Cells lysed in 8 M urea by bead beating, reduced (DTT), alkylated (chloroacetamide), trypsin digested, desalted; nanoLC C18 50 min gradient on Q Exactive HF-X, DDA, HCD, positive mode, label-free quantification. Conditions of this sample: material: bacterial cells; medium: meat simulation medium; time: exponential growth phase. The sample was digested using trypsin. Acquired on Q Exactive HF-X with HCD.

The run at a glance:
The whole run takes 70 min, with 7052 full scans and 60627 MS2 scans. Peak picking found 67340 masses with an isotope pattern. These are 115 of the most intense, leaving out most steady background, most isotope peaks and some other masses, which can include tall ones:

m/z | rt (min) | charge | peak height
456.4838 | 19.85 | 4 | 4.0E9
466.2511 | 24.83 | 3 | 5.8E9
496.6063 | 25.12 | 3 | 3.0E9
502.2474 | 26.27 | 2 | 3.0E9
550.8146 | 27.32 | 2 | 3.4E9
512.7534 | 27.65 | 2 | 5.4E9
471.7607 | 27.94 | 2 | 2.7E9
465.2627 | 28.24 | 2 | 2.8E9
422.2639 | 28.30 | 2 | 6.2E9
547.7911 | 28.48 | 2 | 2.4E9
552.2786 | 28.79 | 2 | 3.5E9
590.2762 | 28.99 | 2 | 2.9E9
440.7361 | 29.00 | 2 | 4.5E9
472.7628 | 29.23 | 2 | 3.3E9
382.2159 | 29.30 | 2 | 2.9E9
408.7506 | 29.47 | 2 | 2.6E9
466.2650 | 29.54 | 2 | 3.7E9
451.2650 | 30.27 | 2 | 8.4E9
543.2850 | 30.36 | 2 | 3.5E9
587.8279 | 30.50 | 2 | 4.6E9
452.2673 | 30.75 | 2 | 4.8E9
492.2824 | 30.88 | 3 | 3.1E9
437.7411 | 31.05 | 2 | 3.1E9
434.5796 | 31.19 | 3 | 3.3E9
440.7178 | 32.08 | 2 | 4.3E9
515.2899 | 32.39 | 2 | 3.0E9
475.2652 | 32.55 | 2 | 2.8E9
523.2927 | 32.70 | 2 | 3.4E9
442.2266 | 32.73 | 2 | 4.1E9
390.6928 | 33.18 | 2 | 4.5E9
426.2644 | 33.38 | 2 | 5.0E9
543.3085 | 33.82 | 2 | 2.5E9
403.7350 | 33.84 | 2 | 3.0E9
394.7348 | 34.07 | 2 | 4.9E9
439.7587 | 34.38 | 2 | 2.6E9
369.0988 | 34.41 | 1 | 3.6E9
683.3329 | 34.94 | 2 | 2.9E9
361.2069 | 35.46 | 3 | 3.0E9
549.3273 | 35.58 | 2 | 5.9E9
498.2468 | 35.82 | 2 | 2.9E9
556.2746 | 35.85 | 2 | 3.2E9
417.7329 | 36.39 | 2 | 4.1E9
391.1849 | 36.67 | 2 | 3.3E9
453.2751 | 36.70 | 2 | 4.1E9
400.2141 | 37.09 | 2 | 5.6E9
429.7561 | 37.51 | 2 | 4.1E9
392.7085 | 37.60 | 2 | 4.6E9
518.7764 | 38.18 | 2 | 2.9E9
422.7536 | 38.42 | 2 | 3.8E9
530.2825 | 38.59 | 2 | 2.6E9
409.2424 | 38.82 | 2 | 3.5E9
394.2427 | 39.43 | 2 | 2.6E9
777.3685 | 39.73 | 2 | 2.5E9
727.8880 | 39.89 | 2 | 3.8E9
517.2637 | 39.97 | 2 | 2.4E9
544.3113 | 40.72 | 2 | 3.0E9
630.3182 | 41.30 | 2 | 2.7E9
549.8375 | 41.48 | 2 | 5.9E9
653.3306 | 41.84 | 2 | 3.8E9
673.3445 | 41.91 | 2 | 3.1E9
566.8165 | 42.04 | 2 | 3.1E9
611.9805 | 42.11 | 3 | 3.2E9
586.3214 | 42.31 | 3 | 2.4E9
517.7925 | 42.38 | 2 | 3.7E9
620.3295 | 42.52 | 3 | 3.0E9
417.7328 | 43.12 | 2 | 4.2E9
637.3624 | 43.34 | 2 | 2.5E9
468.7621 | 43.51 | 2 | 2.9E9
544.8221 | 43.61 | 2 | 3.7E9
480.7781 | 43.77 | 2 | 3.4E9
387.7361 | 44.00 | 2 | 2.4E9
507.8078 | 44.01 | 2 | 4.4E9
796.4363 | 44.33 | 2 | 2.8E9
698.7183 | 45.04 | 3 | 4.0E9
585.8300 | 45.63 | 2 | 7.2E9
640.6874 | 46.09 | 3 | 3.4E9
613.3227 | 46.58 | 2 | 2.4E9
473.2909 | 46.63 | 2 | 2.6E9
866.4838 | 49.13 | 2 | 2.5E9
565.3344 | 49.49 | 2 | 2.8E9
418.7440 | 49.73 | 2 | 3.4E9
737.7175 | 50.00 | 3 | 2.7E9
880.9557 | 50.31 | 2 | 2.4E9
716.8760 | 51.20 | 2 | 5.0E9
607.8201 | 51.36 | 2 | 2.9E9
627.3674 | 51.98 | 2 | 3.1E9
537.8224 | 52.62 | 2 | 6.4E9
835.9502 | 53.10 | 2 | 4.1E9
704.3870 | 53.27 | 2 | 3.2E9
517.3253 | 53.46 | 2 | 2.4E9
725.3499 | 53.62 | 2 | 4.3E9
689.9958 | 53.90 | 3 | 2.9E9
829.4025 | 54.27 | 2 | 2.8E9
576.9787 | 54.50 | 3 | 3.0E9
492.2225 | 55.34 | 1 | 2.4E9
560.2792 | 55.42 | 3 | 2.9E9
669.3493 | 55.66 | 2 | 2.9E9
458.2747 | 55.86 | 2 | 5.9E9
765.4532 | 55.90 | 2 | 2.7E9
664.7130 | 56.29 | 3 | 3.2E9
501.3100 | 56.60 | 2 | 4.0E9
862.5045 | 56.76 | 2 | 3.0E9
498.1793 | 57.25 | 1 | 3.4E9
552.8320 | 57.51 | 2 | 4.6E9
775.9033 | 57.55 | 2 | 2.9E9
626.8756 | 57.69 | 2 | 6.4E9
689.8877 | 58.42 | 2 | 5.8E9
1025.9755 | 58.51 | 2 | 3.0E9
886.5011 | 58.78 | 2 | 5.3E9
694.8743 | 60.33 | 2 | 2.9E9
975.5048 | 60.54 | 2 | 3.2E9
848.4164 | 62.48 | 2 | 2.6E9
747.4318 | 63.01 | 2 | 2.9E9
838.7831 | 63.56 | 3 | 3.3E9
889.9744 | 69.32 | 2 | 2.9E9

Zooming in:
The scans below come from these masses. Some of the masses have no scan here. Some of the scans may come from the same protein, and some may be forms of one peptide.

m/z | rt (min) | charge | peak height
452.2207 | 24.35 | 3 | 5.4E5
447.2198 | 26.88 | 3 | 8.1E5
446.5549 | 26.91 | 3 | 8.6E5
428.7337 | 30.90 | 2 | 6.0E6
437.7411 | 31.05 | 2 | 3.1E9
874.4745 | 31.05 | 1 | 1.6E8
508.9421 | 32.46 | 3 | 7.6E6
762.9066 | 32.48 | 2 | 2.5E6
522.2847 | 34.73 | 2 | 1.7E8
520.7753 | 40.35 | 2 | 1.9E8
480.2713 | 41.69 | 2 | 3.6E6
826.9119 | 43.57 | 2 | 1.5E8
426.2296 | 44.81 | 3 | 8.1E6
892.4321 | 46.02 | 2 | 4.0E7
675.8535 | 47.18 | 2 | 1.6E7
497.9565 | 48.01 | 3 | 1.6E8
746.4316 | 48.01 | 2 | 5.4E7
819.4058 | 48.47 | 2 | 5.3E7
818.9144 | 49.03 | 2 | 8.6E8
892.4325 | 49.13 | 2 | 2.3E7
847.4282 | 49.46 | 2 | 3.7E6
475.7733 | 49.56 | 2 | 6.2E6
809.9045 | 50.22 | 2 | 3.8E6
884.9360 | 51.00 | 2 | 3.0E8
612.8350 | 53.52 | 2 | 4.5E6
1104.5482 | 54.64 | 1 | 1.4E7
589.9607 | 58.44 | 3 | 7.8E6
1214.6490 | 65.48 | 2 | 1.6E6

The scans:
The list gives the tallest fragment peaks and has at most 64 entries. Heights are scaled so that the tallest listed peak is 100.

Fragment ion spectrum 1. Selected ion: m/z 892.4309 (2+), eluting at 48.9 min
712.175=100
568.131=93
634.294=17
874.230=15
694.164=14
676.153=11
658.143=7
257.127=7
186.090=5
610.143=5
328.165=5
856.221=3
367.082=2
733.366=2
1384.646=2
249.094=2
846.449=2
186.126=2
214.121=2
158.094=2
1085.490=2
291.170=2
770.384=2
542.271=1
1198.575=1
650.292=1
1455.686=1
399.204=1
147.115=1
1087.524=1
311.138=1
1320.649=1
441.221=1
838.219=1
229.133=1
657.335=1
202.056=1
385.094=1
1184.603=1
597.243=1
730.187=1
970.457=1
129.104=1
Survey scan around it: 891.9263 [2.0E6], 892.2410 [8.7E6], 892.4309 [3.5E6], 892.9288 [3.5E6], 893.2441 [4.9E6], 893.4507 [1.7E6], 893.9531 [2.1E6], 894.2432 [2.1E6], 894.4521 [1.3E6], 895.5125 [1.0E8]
Fragment matches:
y1-H2O 129.104
y1 147.115
b2 249.094
y3 291.170
b5 597.243
y6 634.294
y7 733.366
y8 846.449
Ranking: {"M[+15.9949]TANYNNILVPMDGSK": "90%"}
Looks chimeric with: NAAAAGELDAEDLTFM[+15.9949]K, 2+, precursor 891.91. Ions: b2 186.090, b3 257.127, b4 328.165, b5 399.204, y3 441.221, y4 542.271, y6 770.384, y9 1085.490, y10 1198.575, y12 1384.646, y13 1455.686

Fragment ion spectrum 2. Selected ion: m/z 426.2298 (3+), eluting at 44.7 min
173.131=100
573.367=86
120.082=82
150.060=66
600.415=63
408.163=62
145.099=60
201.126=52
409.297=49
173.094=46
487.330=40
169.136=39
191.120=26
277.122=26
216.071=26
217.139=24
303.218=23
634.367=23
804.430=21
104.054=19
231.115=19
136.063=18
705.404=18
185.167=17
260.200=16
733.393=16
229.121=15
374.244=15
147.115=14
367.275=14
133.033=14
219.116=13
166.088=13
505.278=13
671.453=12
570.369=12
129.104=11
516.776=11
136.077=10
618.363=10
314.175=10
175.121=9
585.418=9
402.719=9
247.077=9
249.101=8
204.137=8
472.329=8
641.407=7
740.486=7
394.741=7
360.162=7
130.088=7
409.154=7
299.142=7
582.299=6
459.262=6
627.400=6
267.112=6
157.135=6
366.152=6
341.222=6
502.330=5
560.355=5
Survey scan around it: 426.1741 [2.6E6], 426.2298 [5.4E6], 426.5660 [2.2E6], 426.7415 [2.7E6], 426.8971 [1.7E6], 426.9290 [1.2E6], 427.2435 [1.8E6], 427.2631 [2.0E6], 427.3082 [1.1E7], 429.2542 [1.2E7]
Fragment matches:
imm(M) 104.054
y1 175.121
a2 217.139
y2 303.218
b3 360.162
y7²⁺ 402.719
y8²⁺ 459.262
y4 505.278
y9²⁺ 516.776
y10²⁺ 582.299
y5 618.363
y6 733.393
y7 804.430
Ranking: {"LMDLADISDKR": "90%"}
Looks chimeric with: FAM[+15.9949]IGLGK, 2+, precursor 426.74. Ions: y1 147.115, y2 204.137, b2 219.116, b3 366.152, y4 374.244, y5 487.330, y6 634.367, y7 705.404

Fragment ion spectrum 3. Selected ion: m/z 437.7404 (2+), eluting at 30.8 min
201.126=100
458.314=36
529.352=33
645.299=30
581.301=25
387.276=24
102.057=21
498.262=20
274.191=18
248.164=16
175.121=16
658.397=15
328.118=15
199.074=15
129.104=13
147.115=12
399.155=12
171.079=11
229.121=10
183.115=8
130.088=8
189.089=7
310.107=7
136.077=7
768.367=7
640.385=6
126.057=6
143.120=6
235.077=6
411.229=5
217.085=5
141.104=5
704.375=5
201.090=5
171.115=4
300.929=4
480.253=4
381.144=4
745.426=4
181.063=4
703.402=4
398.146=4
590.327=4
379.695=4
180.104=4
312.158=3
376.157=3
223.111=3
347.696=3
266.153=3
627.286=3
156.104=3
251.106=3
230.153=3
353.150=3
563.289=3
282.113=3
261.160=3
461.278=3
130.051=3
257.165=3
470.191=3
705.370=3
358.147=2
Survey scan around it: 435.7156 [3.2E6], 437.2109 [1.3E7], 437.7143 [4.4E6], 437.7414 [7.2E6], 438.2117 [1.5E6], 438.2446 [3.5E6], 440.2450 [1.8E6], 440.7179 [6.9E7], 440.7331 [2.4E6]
Fragment matches:
a1 102.057
y1 175.121
a2 189.089
b2-H2O 199.074
b2 217.085
y2-NH3 257.165
y2 274.191
b3-H2O 328.118
y3 387.276
b4-H2O 399.155
y4 458.314
b5-H2O 470.191
y5 529.352
y6-H2O 640.385
y6 658.397
y7 745.426
Ranking: {"ESEAALVR": "99%"}
Looks chimeric with: DLM[+15.9949]SYTK, 2+, precursor 437.21. Ions: y1 147.115, b2 229.121, y2 248.164, b3 376.157, y3 411.229, y4 498.262, y5 645.299

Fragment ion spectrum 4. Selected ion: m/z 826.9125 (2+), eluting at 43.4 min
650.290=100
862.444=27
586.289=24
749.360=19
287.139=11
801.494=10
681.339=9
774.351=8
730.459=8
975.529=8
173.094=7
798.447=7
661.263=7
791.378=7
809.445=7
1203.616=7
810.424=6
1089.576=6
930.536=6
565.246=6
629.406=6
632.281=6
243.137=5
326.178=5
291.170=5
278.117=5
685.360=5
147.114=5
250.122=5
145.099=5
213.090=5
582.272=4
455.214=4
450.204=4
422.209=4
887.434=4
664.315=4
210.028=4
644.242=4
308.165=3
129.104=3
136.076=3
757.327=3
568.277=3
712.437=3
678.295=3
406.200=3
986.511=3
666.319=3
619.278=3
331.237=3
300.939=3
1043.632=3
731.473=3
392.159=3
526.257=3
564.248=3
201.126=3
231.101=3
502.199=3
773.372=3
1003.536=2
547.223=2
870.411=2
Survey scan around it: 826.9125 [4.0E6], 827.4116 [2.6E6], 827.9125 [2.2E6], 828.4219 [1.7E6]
Fragment matches:
y1-H2O 129.104
imm(Y) 136.076
a2 145.099
y1 147.114
b2 173.094
int(NY-CO) 250.122
int(NY) 278.117
b3 287.139
y3 291.170
int(NYN) 392.159
y4 406.200
a4 422.209
b4 450.204
b5-NH3 547.223
b5 564.248
y6-CH4SO 586.289
y6-H2O 632.281
y6 650.290
b6-NH3 661.263
b6 678.295
y7-CH4SO 685.360
y7 749.360
b7-H2O 773.372
b7-NH3 774.351
b7 791.378
y8-CH4SO 798.447
y8 862.444
b8-NH3 887.434
y9 975.529
b9-NH3 986.511
b9 1003.536
y10 1089.576
y11 1203.616
Ranking: {"TANYNNILVPM[+15.9949]DGSK": "99%"}

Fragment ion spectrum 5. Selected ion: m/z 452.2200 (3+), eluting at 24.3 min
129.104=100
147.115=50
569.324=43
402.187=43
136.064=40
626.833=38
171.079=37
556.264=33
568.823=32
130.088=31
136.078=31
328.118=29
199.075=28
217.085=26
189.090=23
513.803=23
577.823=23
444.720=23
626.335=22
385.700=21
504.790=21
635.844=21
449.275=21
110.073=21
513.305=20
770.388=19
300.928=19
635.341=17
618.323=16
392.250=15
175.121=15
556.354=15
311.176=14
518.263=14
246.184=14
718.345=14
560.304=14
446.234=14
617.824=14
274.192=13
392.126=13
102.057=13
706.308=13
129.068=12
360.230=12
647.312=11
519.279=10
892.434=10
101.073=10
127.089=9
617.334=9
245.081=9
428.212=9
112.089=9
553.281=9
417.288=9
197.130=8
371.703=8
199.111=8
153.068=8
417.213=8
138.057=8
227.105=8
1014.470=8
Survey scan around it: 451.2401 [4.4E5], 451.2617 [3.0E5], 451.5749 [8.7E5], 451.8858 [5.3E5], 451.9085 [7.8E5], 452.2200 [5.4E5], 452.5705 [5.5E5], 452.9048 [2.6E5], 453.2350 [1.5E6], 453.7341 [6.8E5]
Fragment matches:
imm(E) 102.057
imm(H) 110.073
imm(R-NH3) 112.089
y1 175.121
y2 274.192
y7²⁺ 428.212
y4 518.263
y9²⁺ 553.281
y5 647.312
y6 718.345
Ranking: {"M[+15.9949]THIHAEDEVR via the M+1 peak": "85%"}

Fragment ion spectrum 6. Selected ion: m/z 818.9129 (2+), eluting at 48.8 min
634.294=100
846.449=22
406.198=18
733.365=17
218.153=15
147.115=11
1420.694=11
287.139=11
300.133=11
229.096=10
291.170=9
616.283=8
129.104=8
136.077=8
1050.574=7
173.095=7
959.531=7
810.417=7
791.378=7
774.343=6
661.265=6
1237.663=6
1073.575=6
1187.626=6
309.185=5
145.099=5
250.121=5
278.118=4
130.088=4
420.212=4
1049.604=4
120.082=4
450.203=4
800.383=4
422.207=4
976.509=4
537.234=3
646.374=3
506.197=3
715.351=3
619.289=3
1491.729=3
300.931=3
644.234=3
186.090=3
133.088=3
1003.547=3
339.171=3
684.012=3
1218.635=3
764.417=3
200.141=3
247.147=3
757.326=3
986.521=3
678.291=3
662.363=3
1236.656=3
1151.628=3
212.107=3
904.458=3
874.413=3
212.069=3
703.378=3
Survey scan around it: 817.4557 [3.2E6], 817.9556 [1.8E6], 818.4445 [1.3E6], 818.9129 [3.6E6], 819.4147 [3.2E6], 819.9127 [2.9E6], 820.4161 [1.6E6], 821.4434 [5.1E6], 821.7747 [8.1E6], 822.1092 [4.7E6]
Relative to scan 4, this peptide measures about 16.00 Da lighter. Recurring here: scan 4's b2, b3, b4, b6, b7, y1, y3 and y4. Shifted by that mass: scan 4's y6 to 634.294, y7 to 733.365, y8 to 846.449, y9 to 959.531, y10 to 1073.575.
Fragment matches:
y1-H2O 129.104
y1-NH3 130.088
imm(Y) 136.077
a2 145.099
y1 147.115
b2 173.095
int(AN) 186.090
int(NN) 229.096
int(NY-CO) 250.121
int(NY) 278.118
b3 287.139
y3 291.170
y4 406.198
a4 422.207
b4 450.203
y5 537.234
y6-H2O 616.283
y6 634.294
b6-NH3 661.265
b6 678.291
y7-H2O 715.351
y7 733.365
b7-NH3 774.343
b7 791.378
y8 846.449
b8 904.458
y9 959.531
y10 1073.575
y11 1187.626
Ranking: {"TANYNNILVPMDGSK": "99%"}

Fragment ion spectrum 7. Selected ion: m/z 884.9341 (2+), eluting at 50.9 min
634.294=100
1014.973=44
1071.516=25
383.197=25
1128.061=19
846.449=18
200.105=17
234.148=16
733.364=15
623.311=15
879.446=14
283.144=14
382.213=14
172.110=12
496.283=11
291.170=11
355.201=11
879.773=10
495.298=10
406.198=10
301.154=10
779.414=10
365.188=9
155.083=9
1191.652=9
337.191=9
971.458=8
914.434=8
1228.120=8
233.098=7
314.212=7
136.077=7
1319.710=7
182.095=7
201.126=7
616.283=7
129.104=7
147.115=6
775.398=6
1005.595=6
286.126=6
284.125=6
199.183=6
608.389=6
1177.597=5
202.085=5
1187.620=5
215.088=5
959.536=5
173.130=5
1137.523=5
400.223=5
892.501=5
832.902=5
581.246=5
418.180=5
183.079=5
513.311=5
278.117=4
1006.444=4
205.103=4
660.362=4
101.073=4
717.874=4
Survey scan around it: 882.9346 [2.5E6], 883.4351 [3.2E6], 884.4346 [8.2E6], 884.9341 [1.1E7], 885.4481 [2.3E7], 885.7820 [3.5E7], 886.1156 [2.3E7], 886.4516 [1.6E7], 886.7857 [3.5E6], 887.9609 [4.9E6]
Fragment matches:
y1-H2O 129.104
imm(Y) 136.077
y1 147.115
a2 205.103
b2-H2O 215.088
b2 233.098
y2 234.148
b3-H2O 286.126
y3 291.170
y4 406.198
b4 418.180
b5 581.246
y6-H2O 616.283
y6 634.294
y7 733.364
y8 846.449
y9 959.536
y11 1187.620
Ranking: {"MTANYNNILVPMDGSK via the M+1 peak": "98%"}

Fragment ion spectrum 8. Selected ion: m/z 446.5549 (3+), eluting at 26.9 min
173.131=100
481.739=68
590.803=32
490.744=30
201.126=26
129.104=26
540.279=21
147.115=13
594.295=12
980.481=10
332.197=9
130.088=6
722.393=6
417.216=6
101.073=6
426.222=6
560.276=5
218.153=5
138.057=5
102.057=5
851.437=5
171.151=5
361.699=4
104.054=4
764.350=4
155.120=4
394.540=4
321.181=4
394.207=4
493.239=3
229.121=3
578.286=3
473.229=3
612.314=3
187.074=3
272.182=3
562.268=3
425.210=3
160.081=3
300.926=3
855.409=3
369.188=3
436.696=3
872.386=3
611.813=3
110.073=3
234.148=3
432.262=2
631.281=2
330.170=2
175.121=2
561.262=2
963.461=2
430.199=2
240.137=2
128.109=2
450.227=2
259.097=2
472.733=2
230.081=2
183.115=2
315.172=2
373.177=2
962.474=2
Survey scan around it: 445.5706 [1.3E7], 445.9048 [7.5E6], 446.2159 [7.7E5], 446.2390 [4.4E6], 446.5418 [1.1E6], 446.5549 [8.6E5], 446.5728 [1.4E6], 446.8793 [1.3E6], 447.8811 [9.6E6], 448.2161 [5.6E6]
Fragment matches: nothing assigned
Ranking: unknown

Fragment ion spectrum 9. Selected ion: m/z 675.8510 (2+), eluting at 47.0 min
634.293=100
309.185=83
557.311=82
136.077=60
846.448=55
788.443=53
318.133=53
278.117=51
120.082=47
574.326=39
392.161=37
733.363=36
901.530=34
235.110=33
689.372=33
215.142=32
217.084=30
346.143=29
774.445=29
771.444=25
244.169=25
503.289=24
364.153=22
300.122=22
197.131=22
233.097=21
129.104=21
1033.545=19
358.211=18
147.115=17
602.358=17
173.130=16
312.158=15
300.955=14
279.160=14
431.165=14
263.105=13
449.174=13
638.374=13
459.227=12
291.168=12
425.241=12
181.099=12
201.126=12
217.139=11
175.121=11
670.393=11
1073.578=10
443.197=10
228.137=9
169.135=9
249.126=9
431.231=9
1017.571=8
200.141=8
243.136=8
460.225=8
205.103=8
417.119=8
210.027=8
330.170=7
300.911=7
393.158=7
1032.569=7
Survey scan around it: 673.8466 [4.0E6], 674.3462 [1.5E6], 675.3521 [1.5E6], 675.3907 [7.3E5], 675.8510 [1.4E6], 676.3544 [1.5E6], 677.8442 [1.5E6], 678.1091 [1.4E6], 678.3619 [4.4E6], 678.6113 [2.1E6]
Relative to scan 6, this peptide measures about 286.12 Da lighter. Recurring here: scan 6's y1, y3, y6, y7, y8 and y10. Shifted by that mass: that scan's b6 to 392.161 (b3 here).
Fragment matches:
y1-H2O 129.104
imm(Y) 136.077
y1 147.115
b2 278.117
y3 291.168
b3 392.161
int(VPMD) 443.197
y6 634.293
y7 733.363
y8 846.448
y10 1073.578
Ranking: {"YNNILVPMDGSK": "95%"}
Looks chimeric with: TDTMIVMTVNPK, 2+, precursor 675.34. Ions: b2 217.084, y2 244.169, b3 318.133, y3 358.211, b4 449.174, y6 689.372, y7 788.443, y8 901.530, y9 1032.569

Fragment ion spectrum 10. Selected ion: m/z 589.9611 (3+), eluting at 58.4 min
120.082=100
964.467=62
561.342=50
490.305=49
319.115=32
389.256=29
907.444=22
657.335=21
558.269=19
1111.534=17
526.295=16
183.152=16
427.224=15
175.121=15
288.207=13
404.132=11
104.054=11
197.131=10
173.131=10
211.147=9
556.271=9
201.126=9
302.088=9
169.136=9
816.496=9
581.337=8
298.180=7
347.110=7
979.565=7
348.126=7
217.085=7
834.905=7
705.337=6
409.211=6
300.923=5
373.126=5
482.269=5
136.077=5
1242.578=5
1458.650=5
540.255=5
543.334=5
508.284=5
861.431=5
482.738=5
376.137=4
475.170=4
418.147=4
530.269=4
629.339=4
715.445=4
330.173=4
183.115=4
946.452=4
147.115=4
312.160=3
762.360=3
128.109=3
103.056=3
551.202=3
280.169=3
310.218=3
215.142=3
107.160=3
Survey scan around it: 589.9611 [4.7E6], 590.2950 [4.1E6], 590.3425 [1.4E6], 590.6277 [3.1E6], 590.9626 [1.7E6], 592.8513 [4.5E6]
Fragment matches: nothing assigned
Ranking: no confident match

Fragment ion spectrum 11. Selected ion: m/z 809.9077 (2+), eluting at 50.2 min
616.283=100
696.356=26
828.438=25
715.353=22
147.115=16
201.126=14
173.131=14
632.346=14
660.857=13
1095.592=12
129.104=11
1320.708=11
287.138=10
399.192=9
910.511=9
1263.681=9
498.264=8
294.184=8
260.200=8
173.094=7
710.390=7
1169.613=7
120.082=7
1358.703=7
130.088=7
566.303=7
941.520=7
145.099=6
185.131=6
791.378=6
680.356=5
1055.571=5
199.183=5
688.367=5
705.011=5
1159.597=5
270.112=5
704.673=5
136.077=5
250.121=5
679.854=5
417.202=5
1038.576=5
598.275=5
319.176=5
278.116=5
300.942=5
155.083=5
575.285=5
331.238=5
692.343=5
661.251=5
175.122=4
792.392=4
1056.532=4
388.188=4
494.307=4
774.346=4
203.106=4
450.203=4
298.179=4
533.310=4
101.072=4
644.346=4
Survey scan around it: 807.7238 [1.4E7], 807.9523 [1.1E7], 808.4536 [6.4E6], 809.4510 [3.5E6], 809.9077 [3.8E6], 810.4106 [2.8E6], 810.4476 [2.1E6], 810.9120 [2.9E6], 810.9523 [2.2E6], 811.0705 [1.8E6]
Fragment matches:
y1-H2O 129.104
y1-NH3 130.088
imm(Y) 136.077
a2 145.099
y1 147.115
b2-H2O 155.083
b2 173.094
int(NY-CO) 250.121
b3-NH3 270.112
int(NY) 278.116
b3 287.138
y4 388.188
b4 450.203
y6-H2O 598.275
y6 616.283
y7 715.353
b7-NH3 774.346
b7 791.378
y8 828.438
y9 941.520
y10 1055.571
y11 1169.613
Ranking: {"TANYNNILVPMDGS[-18.0106]K": "45%", "TANYNNILVPMD[-18.0106]GSK": "45%"}

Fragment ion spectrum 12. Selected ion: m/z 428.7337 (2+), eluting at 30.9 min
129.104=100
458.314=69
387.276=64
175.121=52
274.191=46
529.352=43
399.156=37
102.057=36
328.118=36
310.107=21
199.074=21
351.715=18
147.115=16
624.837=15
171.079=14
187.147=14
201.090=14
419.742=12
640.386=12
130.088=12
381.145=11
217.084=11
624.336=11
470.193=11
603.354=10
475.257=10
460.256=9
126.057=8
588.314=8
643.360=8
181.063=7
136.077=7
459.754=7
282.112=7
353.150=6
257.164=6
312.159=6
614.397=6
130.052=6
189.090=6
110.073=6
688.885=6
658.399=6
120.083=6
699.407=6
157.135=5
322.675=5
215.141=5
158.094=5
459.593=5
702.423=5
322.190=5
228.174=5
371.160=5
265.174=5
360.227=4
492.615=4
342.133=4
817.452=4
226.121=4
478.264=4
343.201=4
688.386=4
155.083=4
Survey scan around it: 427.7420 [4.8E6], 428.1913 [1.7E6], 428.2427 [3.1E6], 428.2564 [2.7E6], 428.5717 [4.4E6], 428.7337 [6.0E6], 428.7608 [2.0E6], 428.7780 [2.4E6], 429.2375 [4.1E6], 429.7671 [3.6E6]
Fragment matches:
a1 102.057
y1-NH3 158.094
a2 171.079
y1 175.121
b2-H2O 181.063
b2 199.074
int(EA) 201.090
y2-NH3 257.164
y2 274.191
b3-H2O 310.107
b3 328.118
a4 371.160
b4-H2O 381.145
y3 387.276
b4 399.156
y4 458.314
b5 470.193
y5 529.352
y6-H2O 640.386
y6 658.399
Ranking: {"ES[-18.0106]EAALVR": "50%", "E[-18.0106]SEAALVR": "30%", "ESE[-18.0106]AALVR": "10%"}

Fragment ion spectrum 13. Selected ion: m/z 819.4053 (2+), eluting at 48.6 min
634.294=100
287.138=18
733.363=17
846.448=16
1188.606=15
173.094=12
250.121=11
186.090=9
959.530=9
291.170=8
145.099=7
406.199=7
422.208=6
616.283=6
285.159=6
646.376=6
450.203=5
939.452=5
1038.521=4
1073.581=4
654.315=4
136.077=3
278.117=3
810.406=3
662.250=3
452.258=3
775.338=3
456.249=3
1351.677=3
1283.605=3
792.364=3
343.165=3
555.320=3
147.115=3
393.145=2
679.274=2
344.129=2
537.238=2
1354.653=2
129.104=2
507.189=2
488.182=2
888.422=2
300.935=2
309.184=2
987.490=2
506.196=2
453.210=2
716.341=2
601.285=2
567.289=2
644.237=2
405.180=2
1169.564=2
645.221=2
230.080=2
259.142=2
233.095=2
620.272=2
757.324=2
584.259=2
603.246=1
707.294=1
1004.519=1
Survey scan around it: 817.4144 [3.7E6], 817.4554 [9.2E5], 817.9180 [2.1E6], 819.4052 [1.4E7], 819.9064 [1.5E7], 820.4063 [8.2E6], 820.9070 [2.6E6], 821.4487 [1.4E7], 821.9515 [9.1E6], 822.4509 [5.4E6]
Against scan 6, this peptide measures about 0.98 Da heavier. Recurring here: scan 6's y3, y4, y5, y6, y7, y8, y9 and y10. Moved by the same mass: that scan's b6 to 679.274, b7 to 792.364, y11 to 1188.606.
Fragment matches:
y1-H2O 129.104
imm(Y) 136.077
a2 145.099
y1 147.115
b2 173.094
int(AN) 186.090
int(N[+0.9840]N) 230.080
int(NY-CO) 250.121
a3 259.142
int(NY) 278.117
b3 287.138
y3 291.170
int(N[+0.9840]NI) 343.165
int(PMD) 344.129
int(NYN[+0.9840]) 393.145
y4 406.199
a4 422.208
b4 450.203
int(N[+0.9840]NIL) 456.249
int(NYN[+0.9840]N) 507.189
y5 537.238
y6-H2O 616.283
y6 634.294
b6-NH3 662.250
b6 679.274
y7-NH3 716.341
y7 733.363
b7-NH3 775.338
b7 792.364
precursor-H2O²⁺ 810.406
y8 846.448
b8-NH3 888.422
y9 959.530
b9-NH3 987.490
b9 1004.519
y10 1073.581
y11 1188.606
y12 1351.677
Ranking: {"TANYN[+0.9840]NILVPMDGSK": "95%"}

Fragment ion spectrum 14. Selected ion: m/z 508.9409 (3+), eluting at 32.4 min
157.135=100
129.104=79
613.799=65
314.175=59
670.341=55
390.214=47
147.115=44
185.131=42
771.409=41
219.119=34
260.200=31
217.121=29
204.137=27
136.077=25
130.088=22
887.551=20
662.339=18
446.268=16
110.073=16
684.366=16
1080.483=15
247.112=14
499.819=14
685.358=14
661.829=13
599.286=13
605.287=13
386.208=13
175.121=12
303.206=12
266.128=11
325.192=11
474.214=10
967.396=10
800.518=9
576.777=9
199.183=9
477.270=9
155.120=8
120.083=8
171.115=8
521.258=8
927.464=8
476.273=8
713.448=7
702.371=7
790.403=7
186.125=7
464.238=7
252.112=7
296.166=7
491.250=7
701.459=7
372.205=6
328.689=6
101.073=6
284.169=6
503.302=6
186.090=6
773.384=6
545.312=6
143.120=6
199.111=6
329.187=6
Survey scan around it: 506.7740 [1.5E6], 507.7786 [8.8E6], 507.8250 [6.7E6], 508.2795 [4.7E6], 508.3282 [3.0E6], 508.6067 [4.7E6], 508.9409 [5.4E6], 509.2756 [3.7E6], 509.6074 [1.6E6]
Fragment matches:
imm(Q) 101.073
imm(H) 110.073
y1-H2O 129.104
y1-NH3 130.088
int(IG-CO) 143.120
y1 147.115
a2 157.135
int(IG) 171.115
b2 185.131
int(GQ) 186.090
int(NH) 252.112
y2 260.200
int(HQ) 266.128
y4 446.268
y8²⁺ 464.238
y9²⁺ 521.258
y10-NH3²⁺ 576.777
y11-NH3²⁺ 605.287
y11²⁺ 613.799
y12-NH3²⁺ 661.829
y6 662.339
y12²⁺ 670.341
y7-NH3 773.384
y7 790.403
y8 927.464
Ranking: {"ALIGQNHQTDGELK via the M+1 peak": "99%"}

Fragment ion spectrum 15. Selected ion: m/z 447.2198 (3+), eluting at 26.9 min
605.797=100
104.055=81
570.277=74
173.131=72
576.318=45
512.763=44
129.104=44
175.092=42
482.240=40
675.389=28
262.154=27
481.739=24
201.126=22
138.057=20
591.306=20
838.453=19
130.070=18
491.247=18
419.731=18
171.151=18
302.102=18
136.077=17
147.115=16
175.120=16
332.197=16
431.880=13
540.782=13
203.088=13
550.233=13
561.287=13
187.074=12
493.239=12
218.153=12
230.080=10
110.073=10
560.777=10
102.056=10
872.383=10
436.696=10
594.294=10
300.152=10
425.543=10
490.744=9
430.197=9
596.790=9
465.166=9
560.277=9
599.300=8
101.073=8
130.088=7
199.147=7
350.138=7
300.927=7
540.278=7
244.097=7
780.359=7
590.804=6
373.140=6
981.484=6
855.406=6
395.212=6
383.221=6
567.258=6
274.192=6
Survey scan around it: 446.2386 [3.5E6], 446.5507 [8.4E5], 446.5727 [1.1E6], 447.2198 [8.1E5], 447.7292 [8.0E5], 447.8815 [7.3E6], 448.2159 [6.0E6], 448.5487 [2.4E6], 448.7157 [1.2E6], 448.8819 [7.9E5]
Fragment matches: nothing assigned
Ranking: no reliable match

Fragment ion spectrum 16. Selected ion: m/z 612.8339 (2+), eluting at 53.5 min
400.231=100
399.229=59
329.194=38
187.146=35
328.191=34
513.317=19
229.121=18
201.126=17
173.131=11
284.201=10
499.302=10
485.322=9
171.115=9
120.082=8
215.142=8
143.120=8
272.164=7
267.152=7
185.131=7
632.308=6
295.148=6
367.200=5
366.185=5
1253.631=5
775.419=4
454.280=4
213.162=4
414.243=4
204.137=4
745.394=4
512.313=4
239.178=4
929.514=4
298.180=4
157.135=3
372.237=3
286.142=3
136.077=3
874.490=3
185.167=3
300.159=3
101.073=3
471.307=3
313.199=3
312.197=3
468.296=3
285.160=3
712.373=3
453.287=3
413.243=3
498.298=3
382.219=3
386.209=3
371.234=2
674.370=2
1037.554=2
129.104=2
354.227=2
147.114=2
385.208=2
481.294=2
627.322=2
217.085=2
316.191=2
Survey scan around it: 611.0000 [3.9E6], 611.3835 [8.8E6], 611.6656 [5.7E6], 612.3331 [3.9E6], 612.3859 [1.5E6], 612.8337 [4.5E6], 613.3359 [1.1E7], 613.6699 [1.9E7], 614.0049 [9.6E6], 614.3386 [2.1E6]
Fragment matches:
imm(F) 120.082
y1-H2O 129.104
y1 147.114
y2 204.137
a2 267.152
b2 295.148
b3 366.185
y7 632.308
y8 745.394
y10 929.514
Ranking: {"FFALLGENGAGK via the M+1 peak": "75%"}

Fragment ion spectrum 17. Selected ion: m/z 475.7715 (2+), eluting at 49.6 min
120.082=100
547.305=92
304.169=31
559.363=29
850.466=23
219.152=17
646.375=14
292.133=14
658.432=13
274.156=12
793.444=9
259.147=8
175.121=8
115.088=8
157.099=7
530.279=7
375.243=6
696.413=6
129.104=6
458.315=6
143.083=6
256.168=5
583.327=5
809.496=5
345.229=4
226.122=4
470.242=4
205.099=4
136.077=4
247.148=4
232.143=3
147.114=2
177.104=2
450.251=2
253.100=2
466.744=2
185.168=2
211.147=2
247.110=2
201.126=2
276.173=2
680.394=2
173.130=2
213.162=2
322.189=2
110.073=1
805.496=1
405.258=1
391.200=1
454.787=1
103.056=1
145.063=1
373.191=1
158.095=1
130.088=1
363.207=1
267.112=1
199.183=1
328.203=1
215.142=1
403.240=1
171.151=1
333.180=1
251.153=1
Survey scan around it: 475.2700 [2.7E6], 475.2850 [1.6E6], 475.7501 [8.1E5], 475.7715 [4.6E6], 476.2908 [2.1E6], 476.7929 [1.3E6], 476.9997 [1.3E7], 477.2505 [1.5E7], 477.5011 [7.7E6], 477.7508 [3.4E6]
Fragment matches:
imm(F) 120.082
a2 129.104
b2 157.099
y1-NH3 158.095
y1 175.121
int(GF-CO) 177.104
int(GF) 205.099
int(FV-CO) 219.152
int(PQ) 226.122
int(FV) 247.148
y4²⁺ 274.156
a3 276.173
b3 304.169
y2 322.189
int(PQF) 373.191
a4 375.243
b4 403.240
y3 450.251
y4-NH3 530.279
y4 547.305
y5 646.375
y6 793.444
y7 850.466
Ranking: {"VGFVPQFR via the M+1 peak": "99%"}

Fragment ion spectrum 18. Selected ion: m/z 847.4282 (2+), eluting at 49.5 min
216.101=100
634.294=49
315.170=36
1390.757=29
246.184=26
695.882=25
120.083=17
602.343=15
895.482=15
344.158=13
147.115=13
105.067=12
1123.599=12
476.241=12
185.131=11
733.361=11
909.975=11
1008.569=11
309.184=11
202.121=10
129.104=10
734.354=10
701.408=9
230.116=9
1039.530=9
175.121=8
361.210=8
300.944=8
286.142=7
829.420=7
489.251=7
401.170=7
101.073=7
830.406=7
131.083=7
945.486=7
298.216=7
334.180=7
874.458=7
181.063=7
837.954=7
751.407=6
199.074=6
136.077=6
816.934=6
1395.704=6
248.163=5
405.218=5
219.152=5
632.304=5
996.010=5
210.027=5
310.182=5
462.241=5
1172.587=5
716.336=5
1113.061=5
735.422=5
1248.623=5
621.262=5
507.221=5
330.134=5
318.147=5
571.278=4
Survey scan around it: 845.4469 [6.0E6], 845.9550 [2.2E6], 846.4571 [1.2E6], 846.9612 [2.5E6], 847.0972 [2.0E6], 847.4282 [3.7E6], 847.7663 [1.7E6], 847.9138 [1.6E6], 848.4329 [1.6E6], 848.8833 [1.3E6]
Against scan 6, this peptide measures about 57.03 Da heavier. Shared peaks include that scan's y1, y6 and y7. Shifted by that mass: scan 6's b4 to 507.221.
Fragment matches:
y1-H2O 129.104
a1 131.083
imm(Y) 136.077
y1 147.115
a2 202.121
b2 230.116
b3 344.158
b4 507.221
b5 621.262
y6 634.294
y7-NH3 716.336
y7 733.361
y8-NH3 829.420
Ranking: {"[+57.0215]-TANYNNILVPMDGSK": "75%"}

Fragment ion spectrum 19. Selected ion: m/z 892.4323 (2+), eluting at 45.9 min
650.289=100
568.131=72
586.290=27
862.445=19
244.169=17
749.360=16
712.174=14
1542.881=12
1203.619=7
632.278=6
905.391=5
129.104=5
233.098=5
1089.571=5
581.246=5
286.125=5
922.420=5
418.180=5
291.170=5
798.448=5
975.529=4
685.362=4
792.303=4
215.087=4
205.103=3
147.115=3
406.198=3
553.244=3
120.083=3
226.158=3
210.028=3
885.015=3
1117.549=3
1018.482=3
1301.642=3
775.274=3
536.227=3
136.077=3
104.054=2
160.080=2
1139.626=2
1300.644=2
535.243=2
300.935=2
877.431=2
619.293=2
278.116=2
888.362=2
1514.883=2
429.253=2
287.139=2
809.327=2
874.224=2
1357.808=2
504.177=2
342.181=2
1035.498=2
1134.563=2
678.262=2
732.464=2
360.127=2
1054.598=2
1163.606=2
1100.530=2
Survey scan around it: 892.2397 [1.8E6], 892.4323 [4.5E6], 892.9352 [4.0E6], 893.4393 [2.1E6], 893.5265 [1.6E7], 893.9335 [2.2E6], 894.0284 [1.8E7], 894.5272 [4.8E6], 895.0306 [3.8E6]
Against scan 4, this peptide measures about 131.04 Da heavier. The peaks in common include that scan's y3, y4, y6, y7, y8, y9, y10 and y11. Shifted by that mass: scan 4's b3 to 418.180 (b4 here), b4 to 581.246 (b5 here), b6 to 809.327 (b7 here), b7 to 922.420 (b8 here).
Fragment matches:
imm(M) 104.054
y1-H2O 129.104
imm(Y) 136.077
y1 147.115
a2 205.103
b2-H2O 215.087
b2 233.098
int(NY) 278.116
b3-H2O 286.125
int(TAN) 287.139
y3 291.170
int(NNI) 342.181
int(PM[+15.9949]D) 360.127
y4 406.198
b4 418.180
b5 581.246
y6-CH4SO 586.290
y6-H2O 632.278
y6 650.289
b6-NH3 678.262
y7-CH4SO 685.362
y7 749.360
b7-NH3 792.303
y8-CH4SO 798.448
b7 809.327
y8 862.445
b8-NH3 905.391
b8 922.420
y9 975.529
b9-NH3 1018.482
b9 1035.498
y10 1089.571
b10-NH3 1117.549
y11-CH4SO 1139.626
y11 1203.619
Ranking: {"MTANYNNILVPM[+15.9949]DGSK": "99%"}

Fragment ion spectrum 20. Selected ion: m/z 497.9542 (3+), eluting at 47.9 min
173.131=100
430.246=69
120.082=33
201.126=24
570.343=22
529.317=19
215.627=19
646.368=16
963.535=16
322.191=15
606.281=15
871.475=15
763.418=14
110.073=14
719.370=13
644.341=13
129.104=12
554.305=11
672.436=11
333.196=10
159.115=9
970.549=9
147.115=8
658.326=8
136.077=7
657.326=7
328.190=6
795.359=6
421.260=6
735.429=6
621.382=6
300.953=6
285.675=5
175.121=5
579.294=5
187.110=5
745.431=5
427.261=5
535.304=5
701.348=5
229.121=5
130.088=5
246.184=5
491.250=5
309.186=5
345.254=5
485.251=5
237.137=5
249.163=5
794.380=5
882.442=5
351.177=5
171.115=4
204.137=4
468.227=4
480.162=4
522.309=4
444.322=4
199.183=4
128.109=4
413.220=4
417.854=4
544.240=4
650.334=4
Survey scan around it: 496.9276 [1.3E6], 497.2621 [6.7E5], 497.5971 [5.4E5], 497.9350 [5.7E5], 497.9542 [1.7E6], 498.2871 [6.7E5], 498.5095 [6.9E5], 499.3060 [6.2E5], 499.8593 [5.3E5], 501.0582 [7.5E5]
Fragment matches:
imm(H) 110.073
a2 173.131
y1 175.121
b2 201.126
y4²⁺ 215.627
int(ID) 229.121
int(HV) 237.137
int(LAH) 322.191
int(IDV) 328.190
y3 333.196
y4-NH3 413.220
int(LAHV) 421.260
y4 430.246
b5 522.309
y5 529.317
y10²⁺ 554.305
b6 621.382
y6 644.341
y12²⁺ 646.368
b7 735.429
y8 871.475
b9 963.535
y9 970.549
Ranking: {"SILAHVNIDVPTGR": "99%"}
Looks chimeric with: KNQNFSVDLVVVK, 3+, precursor 497.29. Ions: y1 147.115, y2 246.184, y3 345.254, y4 444.322, b4 485.251, y6 672.436

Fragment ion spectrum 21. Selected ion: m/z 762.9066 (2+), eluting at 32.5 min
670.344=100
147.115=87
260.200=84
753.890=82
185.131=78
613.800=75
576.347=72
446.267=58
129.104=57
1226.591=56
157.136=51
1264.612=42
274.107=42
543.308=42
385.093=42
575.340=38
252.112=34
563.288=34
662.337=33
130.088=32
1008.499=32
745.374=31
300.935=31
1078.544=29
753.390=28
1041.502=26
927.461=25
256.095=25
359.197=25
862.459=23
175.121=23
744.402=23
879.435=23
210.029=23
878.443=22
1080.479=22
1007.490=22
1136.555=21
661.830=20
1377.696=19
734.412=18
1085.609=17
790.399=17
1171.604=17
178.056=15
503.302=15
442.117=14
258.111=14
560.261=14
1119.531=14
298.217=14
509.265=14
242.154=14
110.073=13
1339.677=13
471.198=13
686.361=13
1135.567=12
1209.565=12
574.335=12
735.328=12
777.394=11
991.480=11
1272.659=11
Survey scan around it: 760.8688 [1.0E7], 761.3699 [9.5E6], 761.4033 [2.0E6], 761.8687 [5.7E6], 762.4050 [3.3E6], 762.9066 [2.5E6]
Fragment matches:
imm(H) 110.073
y1-H2O 129.104
y1-NH3 130.088
y1 147.115
a2 157.136
b2 185.131
int(NH) 252.112
int(TDG-H2O) 256.095
y2 260.200
int(TDG) 274.107
b3 298.217
b7-NH3²⁺ 359.197
y4 446.267
y11²⁺ 613.800
y12-NH3²⁺ 661.830
y6 662.337
y12²⁺ 670.344
b7 734.412
precursor-H2O²⁺ 753.390
precursor-NH3²⁺ 753.890
y7 790.399
b8 862.459
y8 927.461
y9 1041.502
b10 1078.544
b11 1135.567
y11-NH3 1209.565
y11 1226.591
b12 1264.612
y12 1339.677
b13 1377.696
Ranking: {"ALIGQNHQTDGELK via the M+1 peak": "99%"}

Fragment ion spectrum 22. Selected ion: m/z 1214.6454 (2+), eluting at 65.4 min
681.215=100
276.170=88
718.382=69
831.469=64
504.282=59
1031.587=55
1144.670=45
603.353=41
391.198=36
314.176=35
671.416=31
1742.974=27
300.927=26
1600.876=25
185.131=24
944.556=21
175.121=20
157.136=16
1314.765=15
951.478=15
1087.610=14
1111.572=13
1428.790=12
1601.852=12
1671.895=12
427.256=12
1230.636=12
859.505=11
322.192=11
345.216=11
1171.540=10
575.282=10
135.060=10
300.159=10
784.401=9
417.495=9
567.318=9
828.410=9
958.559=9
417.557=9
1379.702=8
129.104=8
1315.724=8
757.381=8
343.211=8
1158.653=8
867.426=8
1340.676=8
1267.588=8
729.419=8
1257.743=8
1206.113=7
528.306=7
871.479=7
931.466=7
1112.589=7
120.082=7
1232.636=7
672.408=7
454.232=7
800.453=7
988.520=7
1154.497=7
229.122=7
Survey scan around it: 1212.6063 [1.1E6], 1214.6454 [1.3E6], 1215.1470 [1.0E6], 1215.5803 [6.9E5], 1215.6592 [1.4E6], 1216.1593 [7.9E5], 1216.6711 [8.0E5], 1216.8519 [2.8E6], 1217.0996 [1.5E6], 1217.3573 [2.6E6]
Fragment matches:
a2 157.136
y1 175.121
b2 185.131
int(LN[+0.9840]) 229.122
y2 276.170
b3 314.176
y3 391.198
b4 427.256
y4 504.282
b5 528.306
y5 603.353
y6 718.382
b7 757.381
b8 828.410
y7 831.469
b9-H2O 867.426
y8 944.556
y9 1031.587
y10 1144.670
b12-NH3 1154.497
b12 1171.540
precursor-NH3²⁺ 1206.113
y11 1257.743
b13-NH3 1267.588
y12 1314.765
b14-H2O 1379.702
y13 1428.790
y15 1600.876
y16 1671.895
Ranking: {"AIELTNDAGDNGILSILN[+0.9840]VIDTR": "99%"}

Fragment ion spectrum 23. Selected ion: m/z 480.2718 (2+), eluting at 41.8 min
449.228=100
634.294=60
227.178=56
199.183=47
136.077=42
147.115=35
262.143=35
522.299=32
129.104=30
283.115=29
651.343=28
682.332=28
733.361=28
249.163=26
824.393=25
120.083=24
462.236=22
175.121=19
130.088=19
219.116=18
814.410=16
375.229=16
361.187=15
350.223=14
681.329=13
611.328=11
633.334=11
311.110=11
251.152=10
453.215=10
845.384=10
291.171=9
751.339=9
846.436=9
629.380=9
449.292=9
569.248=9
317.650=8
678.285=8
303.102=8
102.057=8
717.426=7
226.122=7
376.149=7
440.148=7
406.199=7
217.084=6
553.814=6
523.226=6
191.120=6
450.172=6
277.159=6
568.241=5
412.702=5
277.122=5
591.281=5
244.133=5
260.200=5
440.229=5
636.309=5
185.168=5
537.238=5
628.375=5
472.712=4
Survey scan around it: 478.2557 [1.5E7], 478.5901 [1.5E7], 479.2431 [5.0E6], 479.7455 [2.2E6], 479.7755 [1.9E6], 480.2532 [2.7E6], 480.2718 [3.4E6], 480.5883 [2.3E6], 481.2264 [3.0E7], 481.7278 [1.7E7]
Against scan 9, this peptide measures about 391.16 Da lighter. Recurring here: scan 9's y1, y3, y6, y7 and y8.
Fragment matches:
y1-H2O 129.104
y1-NH3 130.088
y1 147.115
a2 199.183
b2 227.178
y3 291.171
y6²⁺ 317.650
y4 406.199
y5 537.238
y6 634.294
y7 733.361
y8 846.436
Ranking: {"ILVPMDGSK": "99%"}

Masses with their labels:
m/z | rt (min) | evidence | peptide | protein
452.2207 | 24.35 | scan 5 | M[+15.9949]THIHAEDEVR via the M+1 peak | ATP-binding cassette domain-containing protein (A0AB35G1V7)
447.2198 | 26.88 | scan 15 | unknown | -
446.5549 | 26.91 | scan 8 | unknown | -
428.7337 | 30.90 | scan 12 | ES[-18.0106]EAALVR (site uncertain) | Universal stress protein (A0AB35G1F1)
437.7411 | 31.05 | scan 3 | ESEAALVR | Universal stress protein (A0AB35G1F1)
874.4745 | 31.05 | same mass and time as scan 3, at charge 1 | ESEAALVR | Universal stress protein (A0AB35G1F1)
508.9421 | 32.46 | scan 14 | ALIGQNHQTDGELK via the M+1 peak | ATP-binding cassette domain-containing protein (A0AB35G1V7)
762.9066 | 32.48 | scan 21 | ALIGQNHQTDGELK via the M+1 peak | ATP-binding cassette domain-containing protein (A0AB35G1V7)
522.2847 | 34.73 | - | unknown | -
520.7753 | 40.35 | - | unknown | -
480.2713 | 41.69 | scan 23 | ILVPMDGSK | Universal stress protein (A0AB35G1F1)
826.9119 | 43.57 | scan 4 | TANYNNILVPM[+15.9949]DGSK | Universal stress protein (A0AB35G1F1)
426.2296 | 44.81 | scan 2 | LMDLADISDKR | ATP-binding cassette domain-containing protein (A0AB35G1V7)
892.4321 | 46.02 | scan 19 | MTANYNNILVPM[+15.9949]DGSK | Universal stress protein (A0AB35G1F1)
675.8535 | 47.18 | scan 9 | YNNILVPMDGSK | Universal stress protein (A0AB35G1F1)
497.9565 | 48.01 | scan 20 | SILAHVNIDVPTGR | ATP-binding cassette domain-containing protein (A0AB35G1V7)
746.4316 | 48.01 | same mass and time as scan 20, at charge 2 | SILAHVNIDVPTGR | ATP-binding cassette domain-containing protein (A0AB35G1V7)
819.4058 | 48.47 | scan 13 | TANYN[+0.9840]NILVPMDGSK | Universal stress protein (A0AB35G1F1)
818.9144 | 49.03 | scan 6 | TANYNNILVPMDGSK | Universal stress protein (A0AB35G1F1)
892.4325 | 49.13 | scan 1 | M[+15.9949]TANYNNILVPMDGSK | Universal stress protein (A0AB35G1F1)
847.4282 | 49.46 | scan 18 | [+57.0215]-TANYNNILVPMDGSK (uncertain) | Universal stress protein (A0AB35G1F1), if the peptide is right
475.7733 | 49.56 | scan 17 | VGFVPQFR via the M+1 peak | ATP-binding cassette domain-containing protein (A0AB35G1V7)
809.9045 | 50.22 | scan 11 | TANYNNILVPMDGS[-18.0106]K (site uncertain) | Universal stress protein (A0AB35G1F1)
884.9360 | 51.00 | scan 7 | MTANYNNILVPMDGSK via the M+1 peak | Universal stress protein (A0AB35G1F1)
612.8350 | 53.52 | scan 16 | FFALLGENGAGK via the M+1 peak (uncertain) | ATP-binding cassette domain-containing protein (A0AB35G1V7), if the peptide is right
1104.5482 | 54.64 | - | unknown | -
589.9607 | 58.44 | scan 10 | unknown | -
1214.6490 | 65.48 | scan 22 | AIELTNDAGDNGILSILN[+0.9840]VIDTR | Universal stress protein (A0AB35G1F1)

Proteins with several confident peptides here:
- Scans 1, 3, 4, 6, 7, 9, 11, 12, 13, 19, 22 and 23: 6 peptides of Universal stress protein (KII88_08655, A0AB35G1F1). These scans cover residues 1-47 of its 147 residues. Scan 18 may belong here too.
- Scans 2, 5, 14, 17, 20 and 21: 5 peptides of ATP-binding cassette domain-containing protein (KII88_09520, A0AB35G1V7). These scans cover residues 17-30, 48-61, 67-74, 114-124 and 221-231 of its 233 residues. Scan 16 may belong here too.